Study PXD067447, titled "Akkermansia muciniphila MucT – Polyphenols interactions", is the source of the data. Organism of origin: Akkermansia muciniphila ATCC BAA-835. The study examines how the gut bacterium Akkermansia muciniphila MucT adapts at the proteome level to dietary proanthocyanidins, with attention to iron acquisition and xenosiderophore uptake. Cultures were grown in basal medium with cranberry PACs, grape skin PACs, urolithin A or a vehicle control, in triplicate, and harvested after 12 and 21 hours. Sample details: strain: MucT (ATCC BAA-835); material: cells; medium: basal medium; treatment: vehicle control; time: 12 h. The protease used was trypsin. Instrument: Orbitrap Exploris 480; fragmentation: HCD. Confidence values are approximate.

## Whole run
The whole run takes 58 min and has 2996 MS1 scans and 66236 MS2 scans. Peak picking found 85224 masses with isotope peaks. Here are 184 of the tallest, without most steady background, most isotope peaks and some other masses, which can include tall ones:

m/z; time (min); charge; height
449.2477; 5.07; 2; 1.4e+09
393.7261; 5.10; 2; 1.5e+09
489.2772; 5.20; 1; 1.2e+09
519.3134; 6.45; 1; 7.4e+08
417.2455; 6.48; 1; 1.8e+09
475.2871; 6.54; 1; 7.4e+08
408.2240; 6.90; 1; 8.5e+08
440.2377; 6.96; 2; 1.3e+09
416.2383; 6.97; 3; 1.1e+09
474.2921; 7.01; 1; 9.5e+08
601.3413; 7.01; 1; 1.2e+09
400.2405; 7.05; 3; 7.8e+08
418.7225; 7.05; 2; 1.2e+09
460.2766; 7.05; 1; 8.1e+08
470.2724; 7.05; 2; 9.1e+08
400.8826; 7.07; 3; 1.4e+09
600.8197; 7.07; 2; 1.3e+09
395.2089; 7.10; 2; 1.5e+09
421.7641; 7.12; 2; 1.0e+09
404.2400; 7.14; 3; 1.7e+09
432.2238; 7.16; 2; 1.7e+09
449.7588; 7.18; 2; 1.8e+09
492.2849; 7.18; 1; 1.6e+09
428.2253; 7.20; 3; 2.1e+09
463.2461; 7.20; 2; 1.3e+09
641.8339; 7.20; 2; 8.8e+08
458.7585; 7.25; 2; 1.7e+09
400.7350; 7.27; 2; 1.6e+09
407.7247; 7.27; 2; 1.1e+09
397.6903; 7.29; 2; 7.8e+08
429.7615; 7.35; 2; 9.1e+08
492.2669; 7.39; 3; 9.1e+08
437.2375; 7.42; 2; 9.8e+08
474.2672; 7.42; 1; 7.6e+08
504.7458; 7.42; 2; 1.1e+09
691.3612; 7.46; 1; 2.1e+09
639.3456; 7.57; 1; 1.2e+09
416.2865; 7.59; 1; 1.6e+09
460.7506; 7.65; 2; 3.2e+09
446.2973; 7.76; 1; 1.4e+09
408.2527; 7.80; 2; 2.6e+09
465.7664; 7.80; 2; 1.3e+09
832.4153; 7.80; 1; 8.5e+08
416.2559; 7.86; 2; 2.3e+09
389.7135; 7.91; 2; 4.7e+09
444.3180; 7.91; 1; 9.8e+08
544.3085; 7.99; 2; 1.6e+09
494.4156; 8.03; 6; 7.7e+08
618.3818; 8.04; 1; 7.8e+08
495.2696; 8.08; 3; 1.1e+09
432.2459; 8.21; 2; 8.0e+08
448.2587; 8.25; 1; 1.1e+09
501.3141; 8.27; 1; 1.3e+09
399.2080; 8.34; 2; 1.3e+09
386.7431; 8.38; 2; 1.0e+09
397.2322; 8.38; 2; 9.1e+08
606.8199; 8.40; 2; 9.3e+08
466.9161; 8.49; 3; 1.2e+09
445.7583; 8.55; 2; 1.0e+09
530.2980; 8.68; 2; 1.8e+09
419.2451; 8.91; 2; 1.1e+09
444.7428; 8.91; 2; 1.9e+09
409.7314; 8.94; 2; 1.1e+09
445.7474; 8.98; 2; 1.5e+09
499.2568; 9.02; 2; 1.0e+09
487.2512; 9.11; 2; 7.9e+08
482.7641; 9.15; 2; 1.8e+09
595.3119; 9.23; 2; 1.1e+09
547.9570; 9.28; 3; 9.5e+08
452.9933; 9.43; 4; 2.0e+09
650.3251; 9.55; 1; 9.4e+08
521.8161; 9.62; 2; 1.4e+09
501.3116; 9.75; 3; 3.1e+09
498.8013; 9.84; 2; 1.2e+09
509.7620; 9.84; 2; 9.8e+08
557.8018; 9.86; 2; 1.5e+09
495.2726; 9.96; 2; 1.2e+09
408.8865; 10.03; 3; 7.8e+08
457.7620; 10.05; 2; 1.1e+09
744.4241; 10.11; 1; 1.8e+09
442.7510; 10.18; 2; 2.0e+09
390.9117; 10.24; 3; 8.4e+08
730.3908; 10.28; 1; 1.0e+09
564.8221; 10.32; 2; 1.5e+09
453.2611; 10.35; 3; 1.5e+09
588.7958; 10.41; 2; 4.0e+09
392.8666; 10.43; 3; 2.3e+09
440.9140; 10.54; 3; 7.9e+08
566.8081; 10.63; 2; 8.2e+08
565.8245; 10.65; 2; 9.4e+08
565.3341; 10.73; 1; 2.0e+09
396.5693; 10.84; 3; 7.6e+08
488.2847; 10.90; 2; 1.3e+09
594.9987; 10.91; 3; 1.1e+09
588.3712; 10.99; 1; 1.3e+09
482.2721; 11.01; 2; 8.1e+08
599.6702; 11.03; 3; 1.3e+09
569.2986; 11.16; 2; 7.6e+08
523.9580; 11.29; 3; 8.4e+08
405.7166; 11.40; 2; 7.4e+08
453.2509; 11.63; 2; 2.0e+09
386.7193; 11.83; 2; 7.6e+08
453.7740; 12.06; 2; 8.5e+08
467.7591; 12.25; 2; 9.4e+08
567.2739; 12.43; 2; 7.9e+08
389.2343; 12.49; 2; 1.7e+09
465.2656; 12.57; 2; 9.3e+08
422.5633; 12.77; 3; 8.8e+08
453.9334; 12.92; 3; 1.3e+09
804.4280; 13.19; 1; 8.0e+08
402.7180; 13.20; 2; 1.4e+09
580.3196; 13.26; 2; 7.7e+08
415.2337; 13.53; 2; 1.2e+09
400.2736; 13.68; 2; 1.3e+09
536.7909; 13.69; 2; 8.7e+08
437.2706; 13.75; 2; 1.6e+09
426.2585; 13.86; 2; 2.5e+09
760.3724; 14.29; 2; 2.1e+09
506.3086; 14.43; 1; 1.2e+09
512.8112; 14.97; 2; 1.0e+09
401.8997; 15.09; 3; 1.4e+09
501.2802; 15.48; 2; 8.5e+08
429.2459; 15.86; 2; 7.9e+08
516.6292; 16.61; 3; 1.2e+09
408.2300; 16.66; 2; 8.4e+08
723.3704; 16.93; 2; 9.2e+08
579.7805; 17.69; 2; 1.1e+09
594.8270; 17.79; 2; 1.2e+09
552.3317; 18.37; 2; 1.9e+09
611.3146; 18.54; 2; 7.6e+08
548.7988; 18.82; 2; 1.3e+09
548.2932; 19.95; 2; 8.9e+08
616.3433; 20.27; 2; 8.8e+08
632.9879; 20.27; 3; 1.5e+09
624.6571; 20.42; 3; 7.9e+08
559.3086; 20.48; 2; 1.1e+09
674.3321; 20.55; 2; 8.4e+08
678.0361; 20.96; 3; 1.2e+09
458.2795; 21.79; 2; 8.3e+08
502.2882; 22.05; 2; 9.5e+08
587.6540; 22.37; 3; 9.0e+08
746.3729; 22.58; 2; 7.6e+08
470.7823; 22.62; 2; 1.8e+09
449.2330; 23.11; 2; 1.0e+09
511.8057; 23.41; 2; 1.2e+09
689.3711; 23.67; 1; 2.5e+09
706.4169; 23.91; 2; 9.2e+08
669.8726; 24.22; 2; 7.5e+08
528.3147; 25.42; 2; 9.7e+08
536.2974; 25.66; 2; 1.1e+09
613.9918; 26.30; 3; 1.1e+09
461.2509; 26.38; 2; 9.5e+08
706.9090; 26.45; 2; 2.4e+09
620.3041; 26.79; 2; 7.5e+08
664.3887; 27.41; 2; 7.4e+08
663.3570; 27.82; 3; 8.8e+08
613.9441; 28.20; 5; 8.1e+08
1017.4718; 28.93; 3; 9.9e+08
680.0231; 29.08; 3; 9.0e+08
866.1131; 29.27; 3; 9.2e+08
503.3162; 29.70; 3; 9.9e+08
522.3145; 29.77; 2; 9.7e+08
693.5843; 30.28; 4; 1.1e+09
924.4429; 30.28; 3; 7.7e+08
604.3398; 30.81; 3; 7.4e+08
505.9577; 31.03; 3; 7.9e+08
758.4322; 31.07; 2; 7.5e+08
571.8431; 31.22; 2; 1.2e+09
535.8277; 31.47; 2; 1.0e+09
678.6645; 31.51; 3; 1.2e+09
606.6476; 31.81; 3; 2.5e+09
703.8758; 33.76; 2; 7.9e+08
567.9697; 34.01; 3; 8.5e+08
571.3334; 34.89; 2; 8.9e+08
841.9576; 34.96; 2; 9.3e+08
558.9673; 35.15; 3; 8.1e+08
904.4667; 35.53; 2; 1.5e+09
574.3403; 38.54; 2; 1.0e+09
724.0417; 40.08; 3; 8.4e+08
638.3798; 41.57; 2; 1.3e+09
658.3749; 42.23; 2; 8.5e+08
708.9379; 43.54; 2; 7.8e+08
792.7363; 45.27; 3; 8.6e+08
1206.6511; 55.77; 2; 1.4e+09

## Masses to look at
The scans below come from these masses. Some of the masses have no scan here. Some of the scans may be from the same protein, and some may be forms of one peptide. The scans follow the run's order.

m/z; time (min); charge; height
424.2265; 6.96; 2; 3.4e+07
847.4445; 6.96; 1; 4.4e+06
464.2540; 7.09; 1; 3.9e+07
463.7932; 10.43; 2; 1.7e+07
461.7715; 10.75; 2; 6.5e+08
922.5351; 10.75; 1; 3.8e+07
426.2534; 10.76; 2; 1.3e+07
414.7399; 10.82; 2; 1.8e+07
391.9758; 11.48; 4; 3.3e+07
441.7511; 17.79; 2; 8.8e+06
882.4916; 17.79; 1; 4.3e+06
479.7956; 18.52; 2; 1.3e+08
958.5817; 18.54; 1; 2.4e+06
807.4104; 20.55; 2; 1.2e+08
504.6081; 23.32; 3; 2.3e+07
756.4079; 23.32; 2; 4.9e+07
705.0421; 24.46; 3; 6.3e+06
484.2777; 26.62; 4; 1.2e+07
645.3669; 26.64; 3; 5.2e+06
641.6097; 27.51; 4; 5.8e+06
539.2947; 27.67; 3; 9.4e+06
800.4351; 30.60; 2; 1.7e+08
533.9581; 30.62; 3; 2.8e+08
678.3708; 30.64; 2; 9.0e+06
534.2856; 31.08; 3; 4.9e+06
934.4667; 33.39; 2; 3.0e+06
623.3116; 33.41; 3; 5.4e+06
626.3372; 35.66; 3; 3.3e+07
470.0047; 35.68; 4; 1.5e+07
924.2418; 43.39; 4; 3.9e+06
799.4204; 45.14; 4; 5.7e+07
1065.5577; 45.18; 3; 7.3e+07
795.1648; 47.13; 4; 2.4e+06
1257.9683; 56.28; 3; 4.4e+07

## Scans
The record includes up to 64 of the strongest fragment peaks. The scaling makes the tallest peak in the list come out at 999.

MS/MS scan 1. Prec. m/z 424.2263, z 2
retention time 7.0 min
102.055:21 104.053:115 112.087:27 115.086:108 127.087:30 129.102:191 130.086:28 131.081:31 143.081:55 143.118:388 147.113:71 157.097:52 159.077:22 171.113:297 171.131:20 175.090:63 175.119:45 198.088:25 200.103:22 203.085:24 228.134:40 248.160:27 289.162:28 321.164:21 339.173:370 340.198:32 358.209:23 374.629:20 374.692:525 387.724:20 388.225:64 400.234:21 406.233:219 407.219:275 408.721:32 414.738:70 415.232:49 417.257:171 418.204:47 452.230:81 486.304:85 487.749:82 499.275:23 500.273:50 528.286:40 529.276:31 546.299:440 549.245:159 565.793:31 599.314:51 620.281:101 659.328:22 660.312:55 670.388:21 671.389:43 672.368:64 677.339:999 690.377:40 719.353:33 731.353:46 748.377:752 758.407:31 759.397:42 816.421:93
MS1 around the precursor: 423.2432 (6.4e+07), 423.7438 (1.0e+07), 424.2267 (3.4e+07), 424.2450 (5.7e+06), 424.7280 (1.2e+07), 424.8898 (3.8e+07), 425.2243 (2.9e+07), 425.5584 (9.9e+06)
Candidates:
#1 VAMENRK (very strong)
Annotated peaks: y1 at 147.11, y3 at 417.26, y4 at 546.30, y5 at 677.34, y5++ at 339.17, y6 at 748.38, y6++ at 374.69, b2 at 171.11, y1-H2O at 129.10, y1-NH3 at 130.09, y3-NH3 at 400.23, y4-H2O at 528.29, y4-NH3 at 529.28, y5-H2O at 659.33, y5-NH3 at 660.31, y6-NH3 at 731.35, a2 at 143.12, AM-CO internal at 175.09, AM internal at 203.09, E immonium at 102.06, M immonium at 104.05, R-NH3 immonium at 112.09
Another precursor seems to contribute: AAGVASGSGEPNKK/3 at m/z 424.89, with b2 at 143.08, b3 at 200.10, y4 at 486.30, y6 at 672.37, y7 at 759.40, y8 at 816.42

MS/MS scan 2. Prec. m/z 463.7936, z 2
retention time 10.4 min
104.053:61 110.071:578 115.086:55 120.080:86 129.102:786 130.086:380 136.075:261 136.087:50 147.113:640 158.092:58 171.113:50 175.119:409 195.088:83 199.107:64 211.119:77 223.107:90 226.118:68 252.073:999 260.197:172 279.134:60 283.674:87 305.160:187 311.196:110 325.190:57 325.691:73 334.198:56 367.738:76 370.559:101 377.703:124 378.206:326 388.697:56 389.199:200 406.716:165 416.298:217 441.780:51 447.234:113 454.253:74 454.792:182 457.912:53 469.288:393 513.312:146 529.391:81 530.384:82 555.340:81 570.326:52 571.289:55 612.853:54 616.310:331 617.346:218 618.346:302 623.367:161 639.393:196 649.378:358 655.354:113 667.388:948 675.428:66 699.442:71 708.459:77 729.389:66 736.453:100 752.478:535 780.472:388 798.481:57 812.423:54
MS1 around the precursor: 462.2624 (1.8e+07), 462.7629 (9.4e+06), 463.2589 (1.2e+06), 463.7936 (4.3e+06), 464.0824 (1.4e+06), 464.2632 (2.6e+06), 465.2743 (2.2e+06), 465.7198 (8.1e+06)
Candidates:
#1 ARVAAPTIK (very strong)
Annotated peaks: y1 at 147.11, y2 at 260.20, y7 at 699.44, b5 at 469.29, b6++ at 283.67, b7 at 667.39, b7++ at 334.20, b8 at 780.47, y1-H2O at 129.10, y1-NH3 at 130.09, b2-NH3 at 211.12, b7-H2O at 649.38, b7-H2O++ at 325.19, a7 at 639.39, a8 at 752.48, parent-H2O++ at 454.79

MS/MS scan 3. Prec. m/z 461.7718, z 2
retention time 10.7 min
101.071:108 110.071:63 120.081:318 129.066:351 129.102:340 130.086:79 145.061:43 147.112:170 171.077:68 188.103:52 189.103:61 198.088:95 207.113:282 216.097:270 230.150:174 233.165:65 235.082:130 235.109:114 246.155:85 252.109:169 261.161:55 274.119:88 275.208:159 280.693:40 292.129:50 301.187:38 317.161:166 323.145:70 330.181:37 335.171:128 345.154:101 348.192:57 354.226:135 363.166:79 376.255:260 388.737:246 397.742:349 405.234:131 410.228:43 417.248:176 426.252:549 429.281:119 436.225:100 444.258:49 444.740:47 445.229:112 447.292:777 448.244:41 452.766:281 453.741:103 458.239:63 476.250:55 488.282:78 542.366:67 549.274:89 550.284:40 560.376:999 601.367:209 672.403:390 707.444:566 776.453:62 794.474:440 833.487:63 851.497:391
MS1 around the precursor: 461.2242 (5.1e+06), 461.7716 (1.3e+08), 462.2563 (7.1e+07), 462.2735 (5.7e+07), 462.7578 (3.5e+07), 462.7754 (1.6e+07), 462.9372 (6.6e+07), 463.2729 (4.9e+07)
Candidates:
#1 AGSFLATKK (very strong)
Annotated peaks: y1 at 147.11, y2 at 275.21, y3 at 376.26, y4 at 447.29, y5 at 560.38, y5++ at 280.69, y6 at 707.44, y6++ at 354.23, y7 at 794.47, y7++ at 397.74, y8 at 851.50, y8++ at 426.25, b2 at 129.07, b3 at 216.10, b4 at 363.17, b5 at 476.25, y1-H2O at 129.10, y1-NH3 at 130.09, y4-H2O at 429.28, y5-H2O at 542.37, y7-H2O++ at 388.74, y8-H2O at 833.49, y8-H2O++ at 417.25, b3-H2O at 198.09, b4-H2O at 345.15, b5-H2O at 458.24, a2 at 101.07, a3 at 188.10, a4 at 335.17, parent-H2O++ at 452.77, GS internal at 145.06, SF-CO internal at 207.11, TK internal at 230.15, FL-CO internal at 233.17, SF internal at 235.11, FL internal at 261.16, GSF-H2O internal at 274.12, GSF internal at 292.13, ATK internal at 301.19, SFL-H2O internal at 330.18, SFL internal at 348.19, F immonium at 120.08
Another precursor seems to contribute: NHALLEAR/2 at m/z 462.26, with y2 at 246.16, b2 at 252.11, b3 at 323.15, y4 at 488.28, y5 at 601.37, y6 at 672.40

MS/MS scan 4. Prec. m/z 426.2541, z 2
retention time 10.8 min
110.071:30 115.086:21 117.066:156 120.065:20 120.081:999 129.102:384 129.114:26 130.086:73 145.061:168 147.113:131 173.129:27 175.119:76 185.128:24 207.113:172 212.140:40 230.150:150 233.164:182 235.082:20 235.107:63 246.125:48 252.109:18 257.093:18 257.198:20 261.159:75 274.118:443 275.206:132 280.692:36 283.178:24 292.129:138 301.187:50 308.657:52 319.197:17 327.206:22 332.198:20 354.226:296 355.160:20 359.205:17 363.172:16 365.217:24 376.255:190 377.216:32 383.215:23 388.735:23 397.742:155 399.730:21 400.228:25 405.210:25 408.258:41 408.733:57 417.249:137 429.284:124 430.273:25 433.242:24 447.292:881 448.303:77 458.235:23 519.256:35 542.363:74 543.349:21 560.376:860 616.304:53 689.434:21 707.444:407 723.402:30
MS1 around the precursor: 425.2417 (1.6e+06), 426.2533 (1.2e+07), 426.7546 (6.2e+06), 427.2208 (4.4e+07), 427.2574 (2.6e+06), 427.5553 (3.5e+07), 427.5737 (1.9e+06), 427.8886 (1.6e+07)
Relative to scan 3, this peptide measures about 71.04 Da lighter. The two peak together, so the shorter may have broken off the longer in the ion source. Shared peaks include scan 3's y2, y3, y4, y5, y5++, y6, y6++ and y7++. Shifted by that mass: scan 3's b3 to 145.06 (b2 here), b4 to 292.13 (b3 here), b5 to 405.21 (b4 here).
Candidates:
#1 GSFLATKK (very strong)
Annotated peaks: y1 at 147.11, y2 at 275.21, y3 at 376.26, y4 at 447.29, y5 at 560.38, y5++ at 280.69, y6 at 707.44, y6++ at 354.23, y7++ at 397.74, b2 at 145.06, b3 at 292.13, b4 at 405.21, y1-H2O at 129.10, y1-NH3 at 130.09, y2-H2O at 257.20, y4-H2O at 429.28, y5-H2O at 542.36, y5-NH3 at 543.35, y6-H2O at 689.43, y7-H2O++ at 388.74, b3-H2O at 274.12, b5-H2O at 458.24, a2 at 117.07, a4 at 377.22, parent-H2O++ at 417.25, LA internal at 185.13, SF-CO internal at 207.11, TK-H2O internal at 212.14, TK internal at 230.15, FL-CO internal at 233.16, SF internal at 235.11, FL internal at 261.16, ATK-H2O internal at 283.18, ATK internal at 301.19, FLA internal at 332.20, FLAT internal at 433.24, F immonium at 120.08

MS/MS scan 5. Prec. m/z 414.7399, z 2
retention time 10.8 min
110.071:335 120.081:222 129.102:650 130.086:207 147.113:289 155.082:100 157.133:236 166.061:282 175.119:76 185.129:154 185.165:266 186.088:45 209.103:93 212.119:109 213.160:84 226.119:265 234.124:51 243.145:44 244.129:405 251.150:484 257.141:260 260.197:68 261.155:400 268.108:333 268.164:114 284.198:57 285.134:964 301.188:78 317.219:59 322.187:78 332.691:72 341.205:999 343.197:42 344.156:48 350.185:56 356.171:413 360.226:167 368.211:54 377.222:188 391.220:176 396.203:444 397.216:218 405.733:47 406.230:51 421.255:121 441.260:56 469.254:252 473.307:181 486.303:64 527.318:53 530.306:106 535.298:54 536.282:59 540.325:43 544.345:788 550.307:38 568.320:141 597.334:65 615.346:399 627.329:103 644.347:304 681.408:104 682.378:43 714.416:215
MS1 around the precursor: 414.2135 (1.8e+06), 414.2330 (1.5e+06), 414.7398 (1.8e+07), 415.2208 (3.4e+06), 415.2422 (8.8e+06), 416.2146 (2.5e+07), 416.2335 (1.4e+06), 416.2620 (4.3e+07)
Candidates:
#1 FHALVNK (very strong)
Annotated peaks: y1 at 147.11, y2 at 261.16, y3 at 360.23, y4 at 473.31, y5 at 544.35, y6 at 681.41, y6++ at 341.21, b2 at 285.13, b3 at 356.17, b4 at 469.25, b5 at 568.32, y1-H2O at 129.10, y1-NH3 at 130.09, y2-H2O at 243.15, y2-NH3 at 244.13, y3-NH3 at 343.20, y5-NH3 at 527.32, y6-NH3++ at 332.69, b5-H2O at 550.31, a2 at 257.14, a4 at 441.26, a5 at 540.33, parent-H2O++ at 405.73, parent-NH3++ at 406.23, AL-CO internal at 157.13, AL internal at 185.13, LV-CO internal at 185.17, HA internal at 209.10, LV internal at 213.16, ALV internal at 284.20, HAL internal at 322.19, HALV internal at 421.26, H immonium at 110.07, F immonium at 120.08

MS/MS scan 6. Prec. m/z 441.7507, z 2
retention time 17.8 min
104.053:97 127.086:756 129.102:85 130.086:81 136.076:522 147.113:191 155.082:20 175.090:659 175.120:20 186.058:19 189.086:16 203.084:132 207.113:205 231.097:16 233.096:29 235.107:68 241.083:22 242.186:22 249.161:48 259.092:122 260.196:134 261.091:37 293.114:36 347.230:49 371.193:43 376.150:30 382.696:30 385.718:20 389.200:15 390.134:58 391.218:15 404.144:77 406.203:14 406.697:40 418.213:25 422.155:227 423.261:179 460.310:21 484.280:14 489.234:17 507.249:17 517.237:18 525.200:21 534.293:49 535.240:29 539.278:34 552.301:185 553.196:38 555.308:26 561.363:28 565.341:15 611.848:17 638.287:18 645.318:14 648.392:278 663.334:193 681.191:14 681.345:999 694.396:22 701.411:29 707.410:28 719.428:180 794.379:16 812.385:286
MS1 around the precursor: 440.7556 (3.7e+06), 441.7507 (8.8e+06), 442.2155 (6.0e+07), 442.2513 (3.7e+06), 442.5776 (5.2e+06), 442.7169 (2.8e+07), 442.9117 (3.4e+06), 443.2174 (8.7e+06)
Candidates:
#1 YASTLSIK (very strong)
Annotated peaks: y1 at 147.11, y2 at 260.20, y3 at 347.23, y4 at 460.31, y5 at 561.36, y6 at 648.39, y7 at 719.43, b2 at 235.11, y1-H2O at 129.10, y1-NH3 at 130.09, y2-H2O at 242.19, y7-H2O at 701.41, a2 at 207.11, STLS internal at 389.20, Y immonium at 136.08
Another precursor seems to contribute: AMEEYIK/2 at m/z 442.22, with b2 at 203.08, y3 at 423.26, y4 at 552.30, y5 at 681.35, y6 at 812.39

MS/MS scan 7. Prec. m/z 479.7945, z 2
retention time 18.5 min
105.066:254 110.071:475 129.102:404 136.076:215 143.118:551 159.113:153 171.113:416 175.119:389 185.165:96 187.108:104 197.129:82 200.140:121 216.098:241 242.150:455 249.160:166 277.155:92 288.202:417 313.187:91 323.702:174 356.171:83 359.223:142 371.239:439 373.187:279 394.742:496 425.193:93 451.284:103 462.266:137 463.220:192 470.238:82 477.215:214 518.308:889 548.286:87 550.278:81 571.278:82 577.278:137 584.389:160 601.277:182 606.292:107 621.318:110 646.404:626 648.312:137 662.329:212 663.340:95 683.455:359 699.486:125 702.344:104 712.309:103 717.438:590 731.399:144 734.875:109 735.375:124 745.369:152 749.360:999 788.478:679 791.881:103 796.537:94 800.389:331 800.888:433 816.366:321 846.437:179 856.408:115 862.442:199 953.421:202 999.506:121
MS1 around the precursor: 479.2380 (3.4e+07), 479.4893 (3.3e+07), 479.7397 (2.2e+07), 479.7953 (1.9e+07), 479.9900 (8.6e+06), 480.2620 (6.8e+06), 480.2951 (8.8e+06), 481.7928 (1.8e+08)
Candidates:
#1 GLAAKFPVR (very strong)
Annotated peaks: y1 at 175.12, y3 at 371.24, y4 at 518.31, y5 at 646.40, y5++ at 323.70, y6 at 717.44, y6++ at 359.22, y7 at 788.48, y7++ at 394.74, y8++ at 451.28, b2 at 171.11, b3 at 242.15, b4 at 313.19, a2 at 143.12
Another precursor seems to contribute: VSQMTRPDHISNMEIR/4 at m/z 479.24, with b2 at 187.11, y2 at 288.20, y4 at 548.29, y5 at 662.33, y6 at 749.36, y7 at 862.44, y8 at 999.51

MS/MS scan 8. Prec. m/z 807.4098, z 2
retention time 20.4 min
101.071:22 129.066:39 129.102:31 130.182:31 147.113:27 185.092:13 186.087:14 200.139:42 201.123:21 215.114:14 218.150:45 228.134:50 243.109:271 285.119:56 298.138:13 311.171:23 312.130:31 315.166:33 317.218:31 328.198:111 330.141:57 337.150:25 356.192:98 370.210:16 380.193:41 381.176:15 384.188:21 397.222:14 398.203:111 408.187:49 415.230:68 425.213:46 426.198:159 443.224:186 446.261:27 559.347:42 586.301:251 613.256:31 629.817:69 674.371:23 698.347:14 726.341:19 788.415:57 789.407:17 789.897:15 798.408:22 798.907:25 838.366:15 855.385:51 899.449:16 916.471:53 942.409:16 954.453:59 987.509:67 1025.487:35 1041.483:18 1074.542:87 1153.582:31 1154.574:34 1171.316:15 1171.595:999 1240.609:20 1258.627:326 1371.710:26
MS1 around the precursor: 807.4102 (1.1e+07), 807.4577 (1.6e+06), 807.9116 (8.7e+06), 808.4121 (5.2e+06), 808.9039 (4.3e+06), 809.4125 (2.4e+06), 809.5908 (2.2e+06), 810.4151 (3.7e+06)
Candidates:
#1 GANLSPSAQNDLEVAK (very strong)
Annotated peaks: y1 at 147.11, y2 at 218.15, y3 at 317.22, y4 at 446.26, y5 at 559.35, y6 at 674.37, y7 at 788.42, y8 at 916.47, y9 at 987.51, y10 at 1074.54, y11 at 1171.60, y11++ at 586.30, y12 at 1258.63, y12++ at 629.82, y13 at 1371.71, b2 at 129.07, b3 at 243.11, b4 at 356.19, b5 at 443.22, b8 at 698.35, y1-H2O at 129.10, y2-H2O at 200.14, y2-NH3 at 201.12, y8-NH3 at 899.45, y11-H2O at 1153.58, y11-NH3 at 1154.57, y12-H2O at 1240.61, b5-H2O at 425.21, b5-NH3 at 426.20, a2 at 101.07, a3 at 215.11, a4 at 328.20, a5 at 415.23, parent-H2O++ at 798.41, SP internal at 185.09, AN internal at 186.09, NL internal at 228.13, NLS internal at 315.17, PSAQ internal at 384.19, PSAQND internal at 613.26, parent-H2O++ M+1 at 798.91

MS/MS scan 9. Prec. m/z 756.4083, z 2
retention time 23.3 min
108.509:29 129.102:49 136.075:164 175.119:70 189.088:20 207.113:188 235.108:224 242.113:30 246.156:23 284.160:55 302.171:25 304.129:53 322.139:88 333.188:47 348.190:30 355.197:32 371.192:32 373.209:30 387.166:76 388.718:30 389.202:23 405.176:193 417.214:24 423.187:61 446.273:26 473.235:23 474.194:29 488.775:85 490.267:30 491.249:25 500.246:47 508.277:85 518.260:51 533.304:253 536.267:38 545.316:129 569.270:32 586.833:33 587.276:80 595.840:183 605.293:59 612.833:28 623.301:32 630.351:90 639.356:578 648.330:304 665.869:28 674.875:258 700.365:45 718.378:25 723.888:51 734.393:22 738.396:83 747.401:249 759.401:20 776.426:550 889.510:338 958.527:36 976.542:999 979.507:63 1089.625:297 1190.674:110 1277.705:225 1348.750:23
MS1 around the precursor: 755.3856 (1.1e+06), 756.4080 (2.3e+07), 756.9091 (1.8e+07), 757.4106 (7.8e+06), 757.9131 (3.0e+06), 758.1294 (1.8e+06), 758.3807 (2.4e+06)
Against scan 6, the neutral mass is about 629.32 Da heavier. Shared peaks include that scan's b2. Moved by the same mass: scan 6's y1 to 776.43 (y7 here), y2 to 889.51 (y8 here), y3 to 976.54 (y9 here), y4 to 1089.63 (y10 here), y5 to 1190.67 (y11 here).
Candidates:
#1 YASTLSIKDSLSAR (very strong)
Annotated peaks: y1 at 175.12, y2 at 246.16, y3 at 333.19, y4 at 446.27, y5 at 533.30, y6 at 648.33, y7 at 776.43, y7++ at 388.72, y8 at 889.51, y9 at 976.54, y9++ at 488.78, y10 at 1089.63, y10++ at 545.32, y11 at 1190.67, y11++ at 595.84, y12 at 1277.71, y12++ at 639.36, y13 at 1348.75, y13++ at 674.88, b2 at 235.11, b3 at 322.14, b4 at 423.19, b5 at 536.27, b6 at 623.30, b9 at 979.51, y7-NH3 at 759.40, y9-H2O at 958.53, y11-H2O++ at 586.83, y12-H2O++ at 630.35, y13-H2O++ at 665.87, b3-H2O at 304.13, b4-H2O at 405.18, b5-H2O at 518.26, b6-H2O at 605.29, b7-H2O at 718.38, a2 at 207.11, a5 at 508.28, parent-H2O++ at 747.40, ST internal at 189.09, STL-H2O internal at 284.16, STL internal at 302.17, ASTL internal at 373.21, STLS internal at 389.20, Y immonium at 136.08

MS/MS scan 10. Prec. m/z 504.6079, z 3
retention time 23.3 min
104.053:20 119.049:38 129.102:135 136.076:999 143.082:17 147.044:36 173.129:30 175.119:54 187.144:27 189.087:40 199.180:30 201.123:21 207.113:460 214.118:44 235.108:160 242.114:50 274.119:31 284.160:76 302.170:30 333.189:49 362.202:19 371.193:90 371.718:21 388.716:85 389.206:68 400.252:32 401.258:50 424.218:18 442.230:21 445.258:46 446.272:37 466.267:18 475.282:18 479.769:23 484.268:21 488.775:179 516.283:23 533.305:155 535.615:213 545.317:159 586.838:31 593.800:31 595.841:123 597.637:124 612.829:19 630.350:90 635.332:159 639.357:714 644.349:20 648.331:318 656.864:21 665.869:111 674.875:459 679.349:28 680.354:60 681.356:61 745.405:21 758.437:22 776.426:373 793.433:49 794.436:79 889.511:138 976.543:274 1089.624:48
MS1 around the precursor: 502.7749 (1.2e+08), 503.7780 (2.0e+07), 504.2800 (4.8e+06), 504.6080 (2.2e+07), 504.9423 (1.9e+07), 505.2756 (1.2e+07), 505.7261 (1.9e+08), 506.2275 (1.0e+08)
The same neutral mass as scan 9, at another charge and at about the same time. Shared peaks include that scan's y8, y9, y9++, y10, y10++, y11++, y12++ and y13++.
Candidates:
#1 YASTLSIKDSLSAR (very strong)
Annotated peaks: y1 at 175.12, y3 at 333.19, y4 at 446.27, y5 at 533.31, y6 at 648.33, y7 at 776.43, y7++ at 388.72, y8 at 889.51, y8++ at 445.26, y9 at 976.54, y9++ at 488.78, y10 at 1089.62, y10++ at 545.32, y11++ at 595.84, y12++ at 639.36, y13++ at 674.88, b2 at 235.11, y5-NH3 at 516.28, y9-H2O++ at 479.77, y11-H2O++ at 586.84, y12-H2O++ at 630.35, y13-H2O++ at 665.87, a2 at 207.11, LS-CO internal at 173.13, ST internal at 189.09, LS internal at 201.12, STL-H2O internal at 284.16, STL internal at 302.17, STLS internal at 389.21, Y immonium at 136.08

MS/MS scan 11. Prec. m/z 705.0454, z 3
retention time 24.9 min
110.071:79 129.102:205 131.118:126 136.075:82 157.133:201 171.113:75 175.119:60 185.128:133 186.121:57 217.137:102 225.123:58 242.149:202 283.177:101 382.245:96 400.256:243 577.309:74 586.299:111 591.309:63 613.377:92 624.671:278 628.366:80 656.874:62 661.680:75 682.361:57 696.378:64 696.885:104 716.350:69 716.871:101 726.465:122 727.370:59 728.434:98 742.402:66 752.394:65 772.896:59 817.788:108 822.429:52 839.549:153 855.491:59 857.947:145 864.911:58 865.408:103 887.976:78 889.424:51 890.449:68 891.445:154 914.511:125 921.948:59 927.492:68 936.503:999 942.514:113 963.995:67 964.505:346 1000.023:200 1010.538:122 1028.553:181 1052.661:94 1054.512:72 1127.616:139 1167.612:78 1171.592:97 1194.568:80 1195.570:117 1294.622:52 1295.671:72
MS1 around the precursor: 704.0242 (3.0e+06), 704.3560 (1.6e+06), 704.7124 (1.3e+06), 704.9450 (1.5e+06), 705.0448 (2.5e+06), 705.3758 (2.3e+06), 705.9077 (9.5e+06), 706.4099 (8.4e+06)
Compared with scan 8, this peptide measures about 499.31 Da heavier. Shared peaks include scan 8's y11 and y11++. Shifted by that mass: that scan's b2 to 628.37 (b6 here), b3 to 742.40 (b7 here), b4 to 855.49 (b8 here), b5 to 942.51 (b9 here).
Candidates:
#1 FPVRGANLSPSAQNDLEVAK (weak)
Annotated peaks: y11 at 1171.59, y11++ at 586.30, b6 at 628.37, b7 at 742.40, b8 at 855.49, b9 at 942.51, y1-H2O at 129.10, b17-NH3++ at 890.45, a2 at 217.14
Another precursor seems to contribute: DSGVNVIIGVRPGK/2 at m/z 705.91, with y6 at 613.38, y7 at 726.47, y8 at 839.55, y10 at 1052.66

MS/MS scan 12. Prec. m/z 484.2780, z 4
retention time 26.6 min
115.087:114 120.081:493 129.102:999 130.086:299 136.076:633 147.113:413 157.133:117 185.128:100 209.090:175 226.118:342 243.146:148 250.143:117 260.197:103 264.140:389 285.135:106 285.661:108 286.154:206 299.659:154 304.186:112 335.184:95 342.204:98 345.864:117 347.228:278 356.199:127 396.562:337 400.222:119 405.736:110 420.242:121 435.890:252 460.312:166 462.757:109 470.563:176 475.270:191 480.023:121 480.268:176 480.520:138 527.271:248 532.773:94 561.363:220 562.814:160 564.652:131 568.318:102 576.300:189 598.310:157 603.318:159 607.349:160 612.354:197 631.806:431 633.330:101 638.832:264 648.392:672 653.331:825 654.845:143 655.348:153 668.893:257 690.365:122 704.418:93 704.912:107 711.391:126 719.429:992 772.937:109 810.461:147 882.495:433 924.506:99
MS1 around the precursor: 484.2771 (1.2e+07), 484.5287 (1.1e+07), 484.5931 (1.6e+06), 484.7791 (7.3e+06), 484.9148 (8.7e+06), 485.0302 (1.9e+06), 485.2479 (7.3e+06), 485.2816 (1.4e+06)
Relative to scan 6, the neutral mass is about 1051.60 Da heavier. Recurring here: scan 6's y1, y2, y3, y4, y5, y6 and y7.
Candidates:
#1 NKFHALVNKYASTLSIK (very strong)
Annotated peaks: y1 at 147.11, y2 at 260.20, y3 at 347.23, y4 at 460.31, y5 at 561.36, y6 at 648.39, y7 at 719.43, y8 at 882.50, y10++ at 562.81, y11++ at 612.35, y12++ at 668.89, y13++ at 704.42, y14++ at 772.94, y15+++ at 564.65, y16+++ at 607.35, b2 at 243.15, b4 at 527.27, b4++ at 264.14, b5 at 598.31, b5++ at 299.66, b6 at 711.39, b6++ at 356.20, b7 at 810.46, b7++ at 405.74, b8 at 924.51, b8++ at 462.76, y1-H2O at 129.10, y1-NH3 at 130.09, b2-NH3 at 226.12, parent-NH3++++ at 480.02, AL-CO internal at 157.13, AL internal at 185.13, FH internal at 285.14, F immonium at 120.08, Y immonium at 136.08

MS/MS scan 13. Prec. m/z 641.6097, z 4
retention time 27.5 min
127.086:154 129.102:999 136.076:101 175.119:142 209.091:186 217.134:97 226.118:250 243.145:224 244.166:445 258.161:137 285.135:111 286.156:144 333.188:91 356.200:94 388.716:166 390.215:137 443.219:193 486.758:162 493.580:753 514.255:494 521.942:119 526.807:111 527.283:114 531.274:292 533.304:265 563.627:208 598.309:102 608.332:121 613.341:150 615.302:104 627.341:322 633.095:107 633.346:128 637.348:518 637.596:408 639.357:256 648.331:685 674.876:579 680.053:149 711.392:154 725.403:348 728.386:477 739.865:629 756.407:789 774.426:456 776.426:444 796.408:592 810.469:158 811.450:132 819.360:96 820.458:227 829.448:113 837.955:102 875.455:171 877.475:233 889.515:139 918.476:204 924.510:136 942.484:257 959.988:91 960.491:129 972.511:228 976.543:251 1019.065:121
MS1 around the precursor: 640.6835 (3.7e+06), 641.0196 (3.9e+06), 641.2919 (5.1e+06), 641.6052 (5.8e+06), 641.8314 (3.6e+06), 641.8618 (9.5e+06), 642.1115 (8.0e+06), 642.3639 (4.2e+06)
Against scan 12, the neutral mass is about 629.33 Da heavier. Shared peaks include that scan's b2, b5, b6, b6++, b7 and b8. Shifted by that mass, divided by the ion's charge: that scan's y1 to 776.43 (y7 here), y2 to 889.52 (y8 here), y3 to 976.54 (y9 here), y10++ to 877.48 (y16++ here), y13++ to 1019.07 (y19++ here).
Candidates:
#1 NKFHALVNKYASTLSIKDSLSAR (strong)
Annotated peaks: y1 at 175.12, y3 at 333.19, y5 at 533.30, y6 at 648.33, y7 at 776.43, y7++ at 388.72, y8 at 889.52, y9 at 976.54, y12++ at 639.36, y13++ at 674.88, y14++ at 756.41, y15++ at 820.46, y16++ at 877.48, y19++ at 1019.07, y20+++ at 725.40, y21+++ at 774.43, b2 at 243.15, b3 at 390.22, b5 at 598.31, b6 at 711.39, b6++ at 356.20, b7 at 810.47, b8 at 924.51, b9++ at 526.81, b10++ at 608.33, b15++ at 837.96, y15-H2O++ at 811.45, b2-NH3 at 226.12, b15-NH3++ at 829.45, parent-NH3++++ at 637.35, FH internal at 285.14, Y immonium at 136.08, parent-NH3++++ M+1 at 637.60
Another precursor seems to contribute: RWTGGGIVDHRQDIPFTLAMHR/4 at m/z 641.58, with y3 at 443.22, y4 at 514.26, b6 at 615.30, y5 at 627.34, b7 at 728.39, y7 at 875.46, b9 at 942.48, y8 at 972.51

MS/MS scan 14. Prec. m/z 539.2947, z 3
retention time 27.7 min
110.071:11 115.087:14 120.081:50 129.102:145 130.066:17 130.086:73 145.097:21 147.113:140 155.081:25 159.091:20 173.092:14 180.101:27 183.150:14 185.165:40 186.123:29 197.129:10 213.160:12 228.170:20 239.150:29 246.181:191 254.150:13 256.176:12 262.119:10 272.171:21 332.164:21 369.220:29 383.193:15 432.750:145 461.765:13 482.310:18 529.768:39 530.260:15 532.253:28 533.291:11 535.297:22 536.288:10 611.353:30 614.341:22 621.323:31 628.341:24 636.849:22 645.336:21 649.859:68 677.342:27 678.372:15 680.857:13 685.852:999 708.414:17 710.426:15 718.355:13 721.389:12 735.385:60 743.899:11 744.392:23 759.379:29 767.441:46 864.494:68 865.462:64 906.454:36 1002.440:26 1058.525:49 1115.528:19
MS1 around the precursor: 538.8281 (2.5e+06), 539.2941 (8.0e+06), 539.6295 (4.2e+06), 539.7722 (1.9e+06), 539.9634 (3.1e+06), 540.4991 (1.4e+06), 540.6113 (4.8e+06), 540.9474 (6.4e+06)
Candidates:
#1 VRLPNGREFWDVK (strong)
Annotated peaks: y1 at 147.11, y2 at 246.18, y11++ at 680.86, b2 at 256.18, b8++ at 461.77, b9++ at 535.30, b10++ at 628.34, b11++ at 685.85, b12++ at 735.39, y1-H2O at 129.10, y1-NH3 at 130.09, y2-H2O at 228.17, y4-NH3 at 530.26, b2-NH3 at 239.15, b2-NH3++ at 120.08, parent-H2O+++ at 533.29, W immonium at 159.09
Another precursor seems to contribute: TAFNIMEPR/2 at m/z 539.77, with b2 at 173.09, y2 at 272.17, y4 at 532.25, y5 at 645.34, y6 at 759.38, y7 at 906.45

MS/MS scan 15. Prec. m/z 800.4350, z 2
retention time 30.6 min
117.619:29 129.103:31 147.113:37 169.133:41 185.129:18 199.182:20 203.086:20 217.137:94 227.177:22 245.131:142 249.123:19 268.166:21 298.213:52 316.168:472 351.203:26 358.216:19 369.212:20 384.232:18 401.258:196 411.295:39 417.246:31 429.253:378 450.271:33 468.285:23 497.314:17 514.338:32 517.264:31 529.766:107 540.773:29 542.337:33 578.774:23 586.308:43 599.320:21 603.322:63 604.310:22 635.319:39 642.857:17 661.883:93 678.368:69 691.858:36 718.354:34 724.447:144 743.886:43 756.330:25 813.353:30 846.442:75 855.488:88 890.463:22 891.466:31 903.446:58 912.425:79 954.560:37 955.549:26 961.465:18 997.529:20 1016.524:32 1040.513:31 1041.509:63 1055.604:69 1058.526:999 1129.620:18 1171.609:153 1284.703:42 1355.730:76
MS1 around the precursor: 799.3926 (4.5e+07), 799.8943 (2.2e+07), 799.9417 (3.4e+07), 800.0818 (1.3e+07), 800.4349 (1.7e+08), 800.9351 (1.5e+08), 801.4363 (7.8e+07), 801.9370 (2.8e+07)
Candidates:
#1 IMALIPDKDWNGVK (very strong)
Annotated peaks: y1 at 147.11, y4 at 417.25, y5 at 603.32, y6 at 718.35, y7 at 846.44, y8 at 961.47, y9 at 1058.53, y9++ at 529.77, y10 at 1171.61, y10++ at 586.31, y11 at 1284.70, y11++ at 642.86, y12 at 1355.73, y12++ at 678.37, y13++ at 743.89, b2 at 245.13, b3 at 316.17, b4 at 429.25, b5 at 542.34, b9 at 997.53, y1-H2O at 129.10, y9-H2O at 1040.51, y9-NH3 at 1041.51, a2 at 217.14, a4 at 401.26, a5 at 514.34, AL internal at 185.13, LI-CO internal at 199.18, MA internal at 203.09, LI internal at 227.18, ALI internal at 298.21, PDKDWN internal at 756.33
Another precursor seems to contribute: EFPGLTVMPVAPGKR/2 at m/z 799.94, with y7 at 724.45, y8 at 855.49, y9 at 954.56, y10 at 1055.60

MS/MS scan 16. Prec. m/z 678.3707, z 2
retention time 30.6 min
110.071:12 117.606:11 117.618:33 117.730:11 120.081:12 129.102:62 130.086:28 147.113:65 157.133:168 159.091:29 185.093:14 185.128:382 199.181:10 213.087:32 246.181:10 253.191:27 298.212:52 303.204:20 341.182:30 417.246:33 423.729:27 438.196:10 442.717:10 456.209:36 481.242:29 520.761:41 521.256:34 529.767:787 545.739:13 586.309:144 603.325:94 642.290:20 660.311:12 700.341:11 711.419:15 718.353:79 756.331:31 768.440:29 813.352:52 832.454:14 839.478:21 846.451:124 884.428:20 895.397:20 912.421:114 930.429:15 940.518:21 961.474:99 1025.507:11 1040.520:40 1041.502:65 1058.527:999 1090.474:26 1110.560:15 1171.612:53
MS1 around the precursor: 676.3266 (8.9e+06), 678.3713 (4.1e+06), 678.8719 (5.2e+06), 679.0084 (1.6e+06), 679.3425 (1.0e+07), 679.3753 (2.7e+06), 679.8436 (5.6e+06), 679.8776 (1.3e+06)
Compared with scan 15, the neutral mass is about 244.13 Da lighter. The peaks in common include that scan's y5, y6, y7, y8, y9, y9++, y10 and y10++. Moved by the same mass: scan 15's b4 to 185.13 (b2 here), b5 to 298.21 (b3 here).
Candidates:
#1 ALIPDKDWNGVK (very strong)
Annotated peaks: y1 at 147.11, y2 at 246.18, y3 at 303.20, y4 at 417.25, y5 at 603.33, y6 at 718.35, y7 at 846.45, y7++ at 423.73, y8 at 961.47, y8++ at 481.24, y9 at 1058.53, y9++ at 529.77, y10 at 1171.61, y10++ at 586.31, b2 at 185.13, b3 at 298.21, b10 at 1110.56, y1-H2O at 129.10, y1-NH3 at 130.09, y6-H2O at 700.34, y9-H2O at 1040.52, y9-NH3 at 1041.50, y9-H2O++ at 520.76, y9-NH3++ at 521.26, a2 at 157.13, PD-CO internal at 185.09, PD internal at 213.09, PDK internal at 341.18, PDKD internal at 456.21, PDKDW internal at 642.29, PDKDWN internal at 756.33, W immonium at 159.09

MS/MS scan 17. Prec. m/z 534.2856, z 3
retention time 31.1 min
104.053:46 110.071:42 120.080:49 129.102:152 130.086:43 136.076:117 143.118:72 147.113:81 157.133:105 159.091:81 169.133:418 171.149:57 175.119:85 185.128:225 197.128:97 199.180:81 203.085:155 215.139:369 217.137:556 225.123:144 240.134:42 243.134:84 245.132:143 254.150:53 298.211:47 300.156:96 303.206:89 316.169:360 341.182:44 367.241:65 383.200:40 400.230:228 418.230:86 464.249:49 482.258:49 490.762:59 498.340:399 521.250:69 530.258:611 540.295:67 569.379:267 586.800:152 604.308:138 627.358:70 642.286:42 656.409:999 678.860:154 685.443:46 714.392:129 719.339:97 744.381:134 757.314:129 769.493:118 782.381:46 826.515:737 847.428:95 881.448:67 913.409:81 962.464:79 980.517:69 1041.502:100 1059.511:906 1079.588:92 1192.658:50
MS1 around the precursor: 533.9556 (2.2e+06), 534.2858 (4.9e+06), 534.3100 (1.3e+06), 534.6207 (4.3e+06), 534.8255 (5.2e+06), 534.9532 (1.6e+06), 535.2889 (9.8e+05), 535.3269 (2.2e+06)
Against scan 15, the neutral mass is about 0.98 Da heavier. Recurring here: that scan's b2, b3 and y1. Moved by the same mass: that scan's y4 to 418.23, y5 to 604.31, y6 to 719.34, y7 to 847.43, y8 to 962.46.
Candidates:
#1 IMALIPDKDWN(+0.98)GVK (very strong)
Annotated peaks: y1 at 147.11, y3 at 303.21, y4 at 418.23, y5 at 604.31, y6 at 719.34, y7 at 847.43, y8 at 962.46, y9 at 1059.51, y9++ at 530.26, y10++ at 586.80, y12++ at 678.86, y13++ at 744.38, b2 at 245.13, b3 at 316.17, y1-H2O at 129.10, y1-NH3 at 130.09, y9-H2O at 1041.50, y9-H2O++ at 521.25, b9-NH3 at 980.52, b9-NH3++ at 490.76, a2 at 217.14, ALI internal at 298.21, PDK internal at 341.18, PDKDW internal at 642.29, PDKDWN(+0.98) internal at 757.31, M immonium at 104.05, W immonium at 159.09

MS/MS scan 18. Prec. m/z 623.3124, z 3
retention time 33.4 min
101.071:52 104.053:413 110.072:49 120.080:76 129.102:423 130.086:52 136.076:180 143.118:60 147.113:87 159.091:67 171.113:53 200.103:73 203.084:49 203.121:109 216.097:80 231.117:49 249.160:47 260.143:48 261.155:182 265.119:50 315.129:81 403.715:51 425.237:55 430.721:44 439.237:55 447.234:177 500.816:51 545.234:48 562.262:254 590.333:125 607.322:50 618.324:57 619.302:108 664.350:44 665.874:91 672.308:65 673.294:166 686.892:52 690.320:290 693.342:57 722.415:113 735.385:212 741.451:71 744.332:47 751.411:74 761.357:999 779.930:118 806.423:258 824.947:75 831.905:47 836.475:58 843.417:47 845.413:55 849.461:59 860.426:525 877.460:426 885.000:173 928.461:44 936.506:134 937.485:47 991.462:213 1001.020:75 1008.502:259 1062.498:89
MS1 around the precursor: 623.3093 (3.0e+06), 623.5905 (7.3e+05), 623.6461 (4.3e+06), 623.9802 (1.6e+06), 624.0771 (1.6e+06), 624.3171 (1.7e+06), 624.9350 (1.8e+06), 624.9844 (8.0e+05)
Candidates:
#1 MKYALGAAAMVAQDWNK (very strong)
Annotated peaks: y1 at 147.11, y2 at 261.16, y3 at 447.23, y4 at 562.26, y5 at 690.32, y6 at 761.36, y7 at 860.43, y7++ at 430.72, y8 at 991.46, y9 at 1062.50, b2 at 260.14, b5 at 607.32, b6 at 664.35, b7 at 735.39, b8 at 806.42, b8++ at 403.72, b9 at 877.46, b9++ at 439.24, b10 at 1008.50, y1-H2O at 129.10, y1-NH3 at 130.09, y4-NH3 at 545.23, y5-H2O at 672.31, y5-NH3 at 673.29, y6-NH3 at 744.33, a9 at 849.46, LG-CO internal at 143.12, LG internal at 171.11, AQ internal at 200.10, AM internal at 203.08, MV-CO internal at 203.12, MV internal at 231.12, AQD internal at 315.13, Q immonium at 101.07, M immonium at 104.05, Y immonium at 136.08, W immonium at 159.09

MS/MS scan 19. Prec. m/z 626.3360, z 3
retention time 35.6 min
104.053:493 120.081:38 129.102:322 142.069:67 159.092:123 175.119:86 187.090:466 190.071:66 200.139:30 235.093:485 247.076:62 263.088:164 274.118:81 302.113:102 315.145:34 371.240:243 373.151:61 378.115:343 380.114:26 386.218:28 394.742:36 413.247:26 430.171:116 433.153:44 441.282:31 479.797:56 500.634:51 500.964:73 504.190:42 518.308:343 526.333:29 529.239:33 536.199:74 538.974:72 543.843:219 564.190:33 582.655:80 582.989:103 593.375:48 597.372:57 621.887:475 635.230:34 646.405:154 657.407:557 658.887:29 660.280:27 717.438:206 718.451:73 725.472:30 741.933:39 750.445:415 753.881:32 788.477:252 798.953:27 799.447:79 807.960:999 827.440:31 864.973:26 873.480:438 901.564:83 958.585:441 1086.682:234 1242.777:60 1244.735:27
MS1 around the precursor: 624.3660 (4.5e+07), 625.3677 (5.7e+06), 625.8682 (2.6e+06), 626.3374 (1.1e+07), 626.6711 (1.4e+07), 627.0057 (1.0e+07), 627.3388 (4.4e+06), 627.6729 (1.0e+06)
Compared with scan 7, the neutral mass is about 918.41 Da heavier. Shared peaks include that scan's y1, y3, y4, y5, y6, y7 and y7++.
Candidates:
#1 MMDWAGVKGLAAKFPVR (very strong)
Annotated peaks: y1 at 175.12, y3 at 371.24, y4 at 518.31, y5 at 646.41, y6 at 717.44, y7 at 788.48, y7++ at 394.74, y8 at 901.56, y9 at 958.59, y9++ at 479.80, y10 at 1086.68, y10++ at 543.84, y11++ at 593.38, y12 at 1242.78, y12++ at 621.89, y13++ at 657.41, y14++ at 750.45, y14+++ at 500.63, y15++ at 807.96, y15+++ at 538.97, y16++ at 873.48, y16+++ at 582.66, b2 at 263.09, b3 at 378.12, b4 at 564.19, b5 at 635.23, b14++ at 753.88, y14-NH3++ at 741.93, y15-H2O++ at 798.95, y15-NH3++ at 799.45, y16-NH3++ at 864.97, a2 at 235.09, a4 at 536.20, AK internal at 200.14, MD internal at 247.08, DW-CO internal at 274.12, DW internal at 302.11, WAG internal at 315.15, DWA internal at 373.15, DWAG internal at 430.17, MDW internal at 433.15, MDWA internal at 504.19, M immonium at 104.05, F immonium at 120.08, W immonium at 159.09, y14+++ M+1 at 500.96, y16+++ M+1 at 582.99

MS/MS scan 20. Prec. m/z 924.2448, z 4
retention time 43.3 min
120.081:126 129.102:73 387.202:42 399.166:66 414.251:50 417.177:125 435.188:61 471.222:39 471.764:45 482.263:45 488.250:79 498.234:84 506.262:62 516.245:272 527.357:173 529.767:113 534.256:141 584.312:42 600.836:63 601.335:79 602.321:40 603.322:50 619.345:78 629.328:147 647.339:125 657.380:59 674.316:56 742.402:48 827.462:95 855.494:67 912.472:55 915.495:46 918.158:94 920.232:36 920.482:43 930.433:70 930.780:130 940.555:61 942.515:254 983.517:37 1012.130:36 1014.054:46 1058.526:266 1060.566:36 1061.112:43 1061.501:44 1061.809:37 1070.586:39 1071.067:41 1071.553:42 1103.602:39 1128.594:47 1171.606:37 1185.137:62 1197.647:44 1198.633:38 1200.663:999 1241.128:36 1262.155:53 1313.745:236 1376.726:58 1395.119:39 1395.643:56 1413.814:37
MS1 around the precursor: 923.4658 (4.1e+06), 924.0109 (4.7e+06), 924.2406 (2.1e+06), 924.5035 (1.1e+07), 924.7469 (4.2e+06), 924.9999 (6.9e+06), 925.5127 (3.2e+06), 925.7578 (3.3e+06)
Relative to scan 15, the neutral mass is about 2094.09 Da heavier. Shared peaks include that scan's y5, y9, y9++ and y10.
Candidates:
#1 FPVRGANLSPSAQNDLEVAKIMALIPDKDWNGVK (strong)
Annotated peaks: y5 at 603.32, y9 at 1058.53, y9++ at 529.77, y10 at 1171.61, y18++ at 1014.05, y19++ at 1070.59, y21++ at 1185.14, y25++ at 1376.73, y25+++ at 918.16, b7 at 742.40, b8 at 855.49, b9 at 942.52, b9++ at 471.76, b12 at 1197.65, b24++ at 1262.16, y1-H2O at 129.10, QNDL internal at 471.22, PSAQN internal at 498.23, F immonium at 120.08

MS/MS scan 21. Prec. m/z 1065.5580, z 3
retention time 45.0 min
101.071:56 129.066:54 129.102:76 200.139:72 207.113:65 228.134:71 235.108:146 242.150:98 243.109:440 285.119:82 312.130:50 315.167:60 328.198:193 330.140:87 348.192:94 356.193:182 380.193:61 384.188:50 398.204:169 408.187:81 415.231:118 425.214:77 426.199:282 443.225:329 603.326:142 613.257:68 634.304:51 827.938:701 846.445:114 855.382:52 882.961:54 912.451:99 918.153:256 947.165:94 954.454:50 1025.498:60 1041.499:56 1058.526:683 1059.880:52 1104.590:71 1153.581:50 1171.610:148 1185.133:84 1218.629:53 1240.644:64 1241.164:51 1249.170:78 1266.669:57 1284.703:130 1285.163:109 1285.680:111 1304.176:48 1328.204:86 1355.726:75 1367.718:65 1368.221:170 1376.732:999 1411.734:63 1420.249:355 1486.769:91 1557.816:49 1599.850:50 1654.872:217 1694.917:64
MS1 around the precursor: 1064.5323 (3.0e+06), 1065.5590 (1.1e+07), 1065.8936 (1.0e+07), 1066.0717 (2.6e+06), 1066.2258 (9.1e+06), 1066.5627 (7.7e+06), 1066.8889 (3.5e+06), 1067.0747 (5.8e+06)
Compared with scan 20, this peptide measures about 499.30 Da lighter. Shared peaks include scan 20's y5, y9, y10, y21++ and y25++. Moved by the same mass: scan 20's b7 to 243.11 (b3 here), b8 to 356.19 (b4 here), b9 to 443.23 (b5 here).
Candidates:
#1 GANLSPSAQNDLEVAKIMALIPDKDWNGVK (very strong)
Annotated peaks: y5 at 603.33, y7 at 846.45, y9 at 1058.53, y10 at 1171.61, y11 at 1284.70, y12 at 1355.73, y13 at 1486.77, y14 at 1599.85, y21++ at 1185.13, y22++ at 1249.17, y24++ at 1328.20, y25++ at 1376.73, y26++ at 1420.25, b2 at 129.07, b3 at 243.11, b4 at 356.19, b5 at 443.23, y1-H2O at 129.10, y9-NH3 at 1041.50, y11-H2O at 1266.67, y22-NH3++ at 1240.64, y25-H2O++ at 1367.72, y25-NH3++ at 1368.22, y26-NH3++ at 1411.73, b5-H2O at 425.21, b5-NH3 at 426.20, a2 at 101.07, a4 at 328.20, a5 at 415.23, parent-NH3+++ at 1059.88, AK internal at 200.14, NL internal at 228.13, NLS internal at 315.17, PSAQ internal at 384.19, PSAQND internal at 613.26
Another precursor seems to contribute: SFIQPPLENPFLISEAEAK/2 at m/z 1065.55, with b2 at 235.11, b3 at 348.19, y6 at 634.30, y10 at 1104.59, y11 at 1218.63, y14 at 1557.82, y15 at 1654.87

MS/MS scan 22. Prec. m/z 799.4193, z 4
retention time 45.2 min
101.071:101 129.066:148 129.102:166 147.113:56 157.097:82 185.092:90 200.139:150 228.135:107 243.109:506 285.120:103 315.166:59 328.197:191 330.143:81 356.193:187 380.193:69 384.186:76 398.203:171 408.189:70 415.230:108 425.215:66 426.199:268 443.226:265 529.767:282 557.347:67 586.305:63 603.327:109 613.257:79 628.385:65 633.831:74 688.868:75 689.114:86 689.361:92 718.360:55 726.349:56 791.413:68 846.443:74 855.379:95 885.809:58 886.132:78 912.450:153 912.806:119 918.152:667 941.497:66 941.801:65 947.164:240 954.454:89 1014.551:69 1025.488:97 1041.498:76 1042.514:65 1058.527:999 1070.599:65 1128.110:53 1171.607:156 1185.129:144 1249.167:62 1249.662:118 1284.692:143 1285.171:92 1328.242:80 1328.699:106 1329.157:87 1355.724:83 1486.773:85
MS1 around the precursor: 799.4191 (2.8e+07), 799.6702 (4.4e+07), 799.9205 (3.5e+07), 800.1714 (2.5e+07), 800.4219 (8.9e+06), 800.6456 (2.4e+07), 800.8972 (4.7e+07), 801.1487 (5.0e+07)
Same neutral mass as scan 21, in a different charge state and at about the same time. The peaks in common include that scan's y7, y9, y10, y11, y12, y13, y21++ and y22++.
Candidates:
#1 GANLSPSAQNDLEVAKIMALIPDKDWNGVK (very strong)
Annotated peaks: y1 at 147.11, y5 at 603.33, y6 at 718.36, y7 at 846.44, y9 at 1058.53, y9++ at 529.77, y10 at 1171.61, y10++ at 586.31, y11 at 1284.69, y12 at 1355.72, y13 at 1486.77, y19++ at 1070.60, y20++ at 1128.11, y21++ at 1185.13, y22++ at 1249.17, y24+++ at 885.81, y25+++ at 918.15, y26+++ at 947.16, b2 at 129.07, b3 at 243.11, b4 at 356.19, b5 at 443.23, y1-H2O at 129.10, y9-NH3 at 1041.50, b5-H2O at 425.22, b5-NH3 at 426.20, a2 at 101.07, a4 at 328.20, a5 at 415.23, GV internal at 157.10, SP internal at 185.09, AK internal at 200.14, NL internal at 228.14, NLS internal at 315.17, PSAQ internal at 384.19, PSAQND internal at 613.26, y22++ M+1 at 1249.66

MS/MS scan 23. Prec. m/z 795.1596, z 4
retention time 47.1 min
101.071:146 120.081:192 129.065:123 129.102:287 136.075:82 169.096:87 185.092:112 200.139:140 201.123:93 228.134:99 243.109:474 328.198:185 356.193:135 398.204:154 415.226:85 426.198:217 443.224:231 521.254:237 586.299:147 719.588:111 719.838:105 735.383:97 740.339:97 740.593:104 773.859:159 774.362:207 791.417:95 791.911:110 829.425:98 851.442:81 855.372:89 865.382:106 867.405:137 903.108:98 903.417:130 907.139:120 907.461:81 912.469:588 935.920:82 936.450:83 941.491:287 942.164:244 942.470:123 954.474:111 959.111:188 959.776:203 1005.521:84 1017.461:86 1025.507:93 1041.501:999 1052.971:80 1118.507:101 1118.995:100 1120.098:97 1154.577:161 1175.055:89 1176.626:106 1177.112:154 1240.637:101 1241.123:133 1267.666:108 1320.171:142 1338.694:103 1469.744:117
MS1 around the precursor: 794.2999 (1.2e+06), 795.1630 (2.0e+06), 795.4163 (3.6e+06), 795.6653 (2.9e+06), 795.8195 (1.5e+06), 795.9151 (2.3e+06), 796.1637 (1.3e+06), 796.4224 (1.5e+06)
Compared with scan 22, the neutral mass is about 17.04 Da lighter. Shared peaks include scan 22's b2, b3, b4 and b5. Shifted by that mass, divided by the ion's charge: that scan's y5 to 586.30, y9 to 1041.50, y9++ to 521.25, y10 to 1154.58, y11 to 1267.67.
Candidates:
#1 GANLSPSAQNDLEVAKIMALIPDKDWN(-17.03)GVK (moderate)
Annotated peaks: y5 at 586.30, y7 at 829.43, y9 at 1041.50, y9++ at 521.25, y10 at 1154.58, y11 at 1267.67, y12 at 1338.69, y13 at 1469.74, y13++ at 735.38, y14++ at 791.91, y18++ at 1005.52, y21++ at 1176.63, y22++ at 1240.64, y25+++ at 912.47, y26+++ at 941.49, b2 at 129.07, b3 at 243.11, b4 at 356.19, b5 at 443.22, y1-H2O at 129.10, b5-NH3 at 426.20, a2 at 101.07, a4 at 328.20, SP internal at 185.09, AK internal at 200.14, LS internal at 201.12, NL internal at 228.13

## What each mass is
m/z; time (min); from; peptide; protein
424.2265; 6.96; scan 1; VAMENRK; Tetratricopeptide repeat protein (B2UP11)
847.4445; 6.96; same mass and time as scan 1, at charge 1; VAMENRK; Tetratricopeptide repeat protein (B2UP11)
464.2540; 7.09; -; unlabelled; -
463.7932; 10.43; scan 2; ARVAAPTIK; Tetratricopeptide repeat protein (B2UP11)
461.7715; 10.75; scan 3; AGSFLATKK; Tetratricopeptide repeat protein (B2UP11)
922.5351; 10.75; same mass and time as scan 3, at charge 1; AGSFLATKK; Tetratricopeptide repeat protein (B2UP11)
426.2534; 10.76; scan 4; GSFLATKK; Tetratricopeptide repeat protein (B2UP11)
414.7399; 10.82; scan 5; FHALVNK; Tetratricopeptide repeat protein (B2UP11)
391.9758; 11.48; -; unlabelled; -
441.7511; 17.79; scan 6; YASTLSIK; Tetratricopeptide repeat protein (B2UP11)
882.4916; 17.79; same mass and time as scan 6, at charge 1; YASTLSIK; Tetratricopeptide repeat protein (B2UP11)
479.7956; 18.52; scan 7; GLAAKFPVR; Tetratricopeptide repeat protein (B2UP11)
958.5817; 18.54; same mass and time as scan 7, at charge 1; GLAAKFPVR; Tetratricopeptide repeat protein (B2UP11)
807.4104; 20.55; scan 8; GANLSPSAQNDLEVAK; Tetratricopeptide repeat protein (B2UP11)
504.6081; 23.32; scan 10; YASTLSIKDSLSAR; Tetratricopeptide repeat protein (B2UP11)
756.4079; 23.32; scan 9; YASTLSIKDSLSAR; Tetratricopeptide repeat protein (B2UP11)
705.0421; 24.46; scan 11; FPVRGANLSPSAQNDLEVAK (uncertain); Tetratricopeptide repeat protein (B2UP11), if the peptide is right
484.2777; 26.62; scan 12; NKFHALVNKYASTLSIK; Tetratricopeptide repeat protein (B2UP11)
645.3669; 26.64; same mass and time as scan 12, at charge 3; NKFHALVNKYASTLSIK; Tetratricopeptide repeat protein (B2UP11)
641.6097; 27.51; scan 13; NKFHALVNKYASTLSIKDSLSAR; Tetratricopeptide repeat protein (B2UP11)
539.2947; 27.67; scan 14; VRLPNGREFWDVK; -
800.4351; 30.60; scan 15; IMALIPDKDWNGVK; Tetratricopeptide repeat protein (B2UP11)
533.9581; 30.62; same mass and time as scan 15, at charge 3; IMALIPDKDWNGVK; Tetratricopeptide repeat protein (B2UP11)
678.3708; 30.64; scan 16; ALIPDKDWNGVK; Tetratricopeptide repeat protein (B2UP11)
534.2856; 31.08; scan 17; IMALIPDKDWN(+0.98)GVK; Tetratricopeptide repeat protein (B2UP11)
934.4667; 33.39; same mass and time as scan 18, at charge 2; MKYALGAAAMVAQDWNK; Tetratricopeptide repeat protein (B2UP11)
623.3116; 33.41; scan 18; MKYALGAAAMVAQDWNK; Tetratricopeptide repeat protein (B2UP11)
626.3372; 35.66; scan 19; MMDWAGVKGLAAKFPVR; Tetratricopeptide repeat protein (B2UP11)
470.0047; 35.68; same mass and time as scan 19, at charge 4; MMDWAGVKGLAAKFPVR; Tetratricopeptide repeat protein (B2UP11)
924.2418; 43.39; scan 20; FPVRGANLSPSAQNDLEVAKIMALIPDKDWNGVK; Tetratricopeptide repeat protein (B2UP11)
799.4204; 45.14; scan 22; GANLSPSAQNDLEVAKIMALIPDKDWNGVK; Tetratricopeptide repeat protein (B2UP11)
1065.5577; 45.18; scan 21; GANLSPSAQNDLEVAKIMALIPDKDWNGVK; Tetratricopeptide repeat protein (B2UP11)
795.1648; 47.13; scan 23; GANLSPSAQNDLEVAKIMALIPDKDWN(-17.03)GVK (uncertain); Tetratricopeptide repeat protein (B2UP11), if the peptide is right
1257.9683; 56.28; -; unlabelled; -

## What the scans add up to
- Scans 1, 2, 3, 4, 5, 6, 7, 8, 9, 10, 12, 13, 15, 16, 17, 18, 19, 20, 21 and 22: 17 peptides of Tetratricopeptide repeat protein (Amuc_0543, B2UP11). These scans cover residues 25-33, 85-91, 97-119, 131-177, 180-188 and 198-214 of its 340 residues. Scans 11 and 23 may belong here too.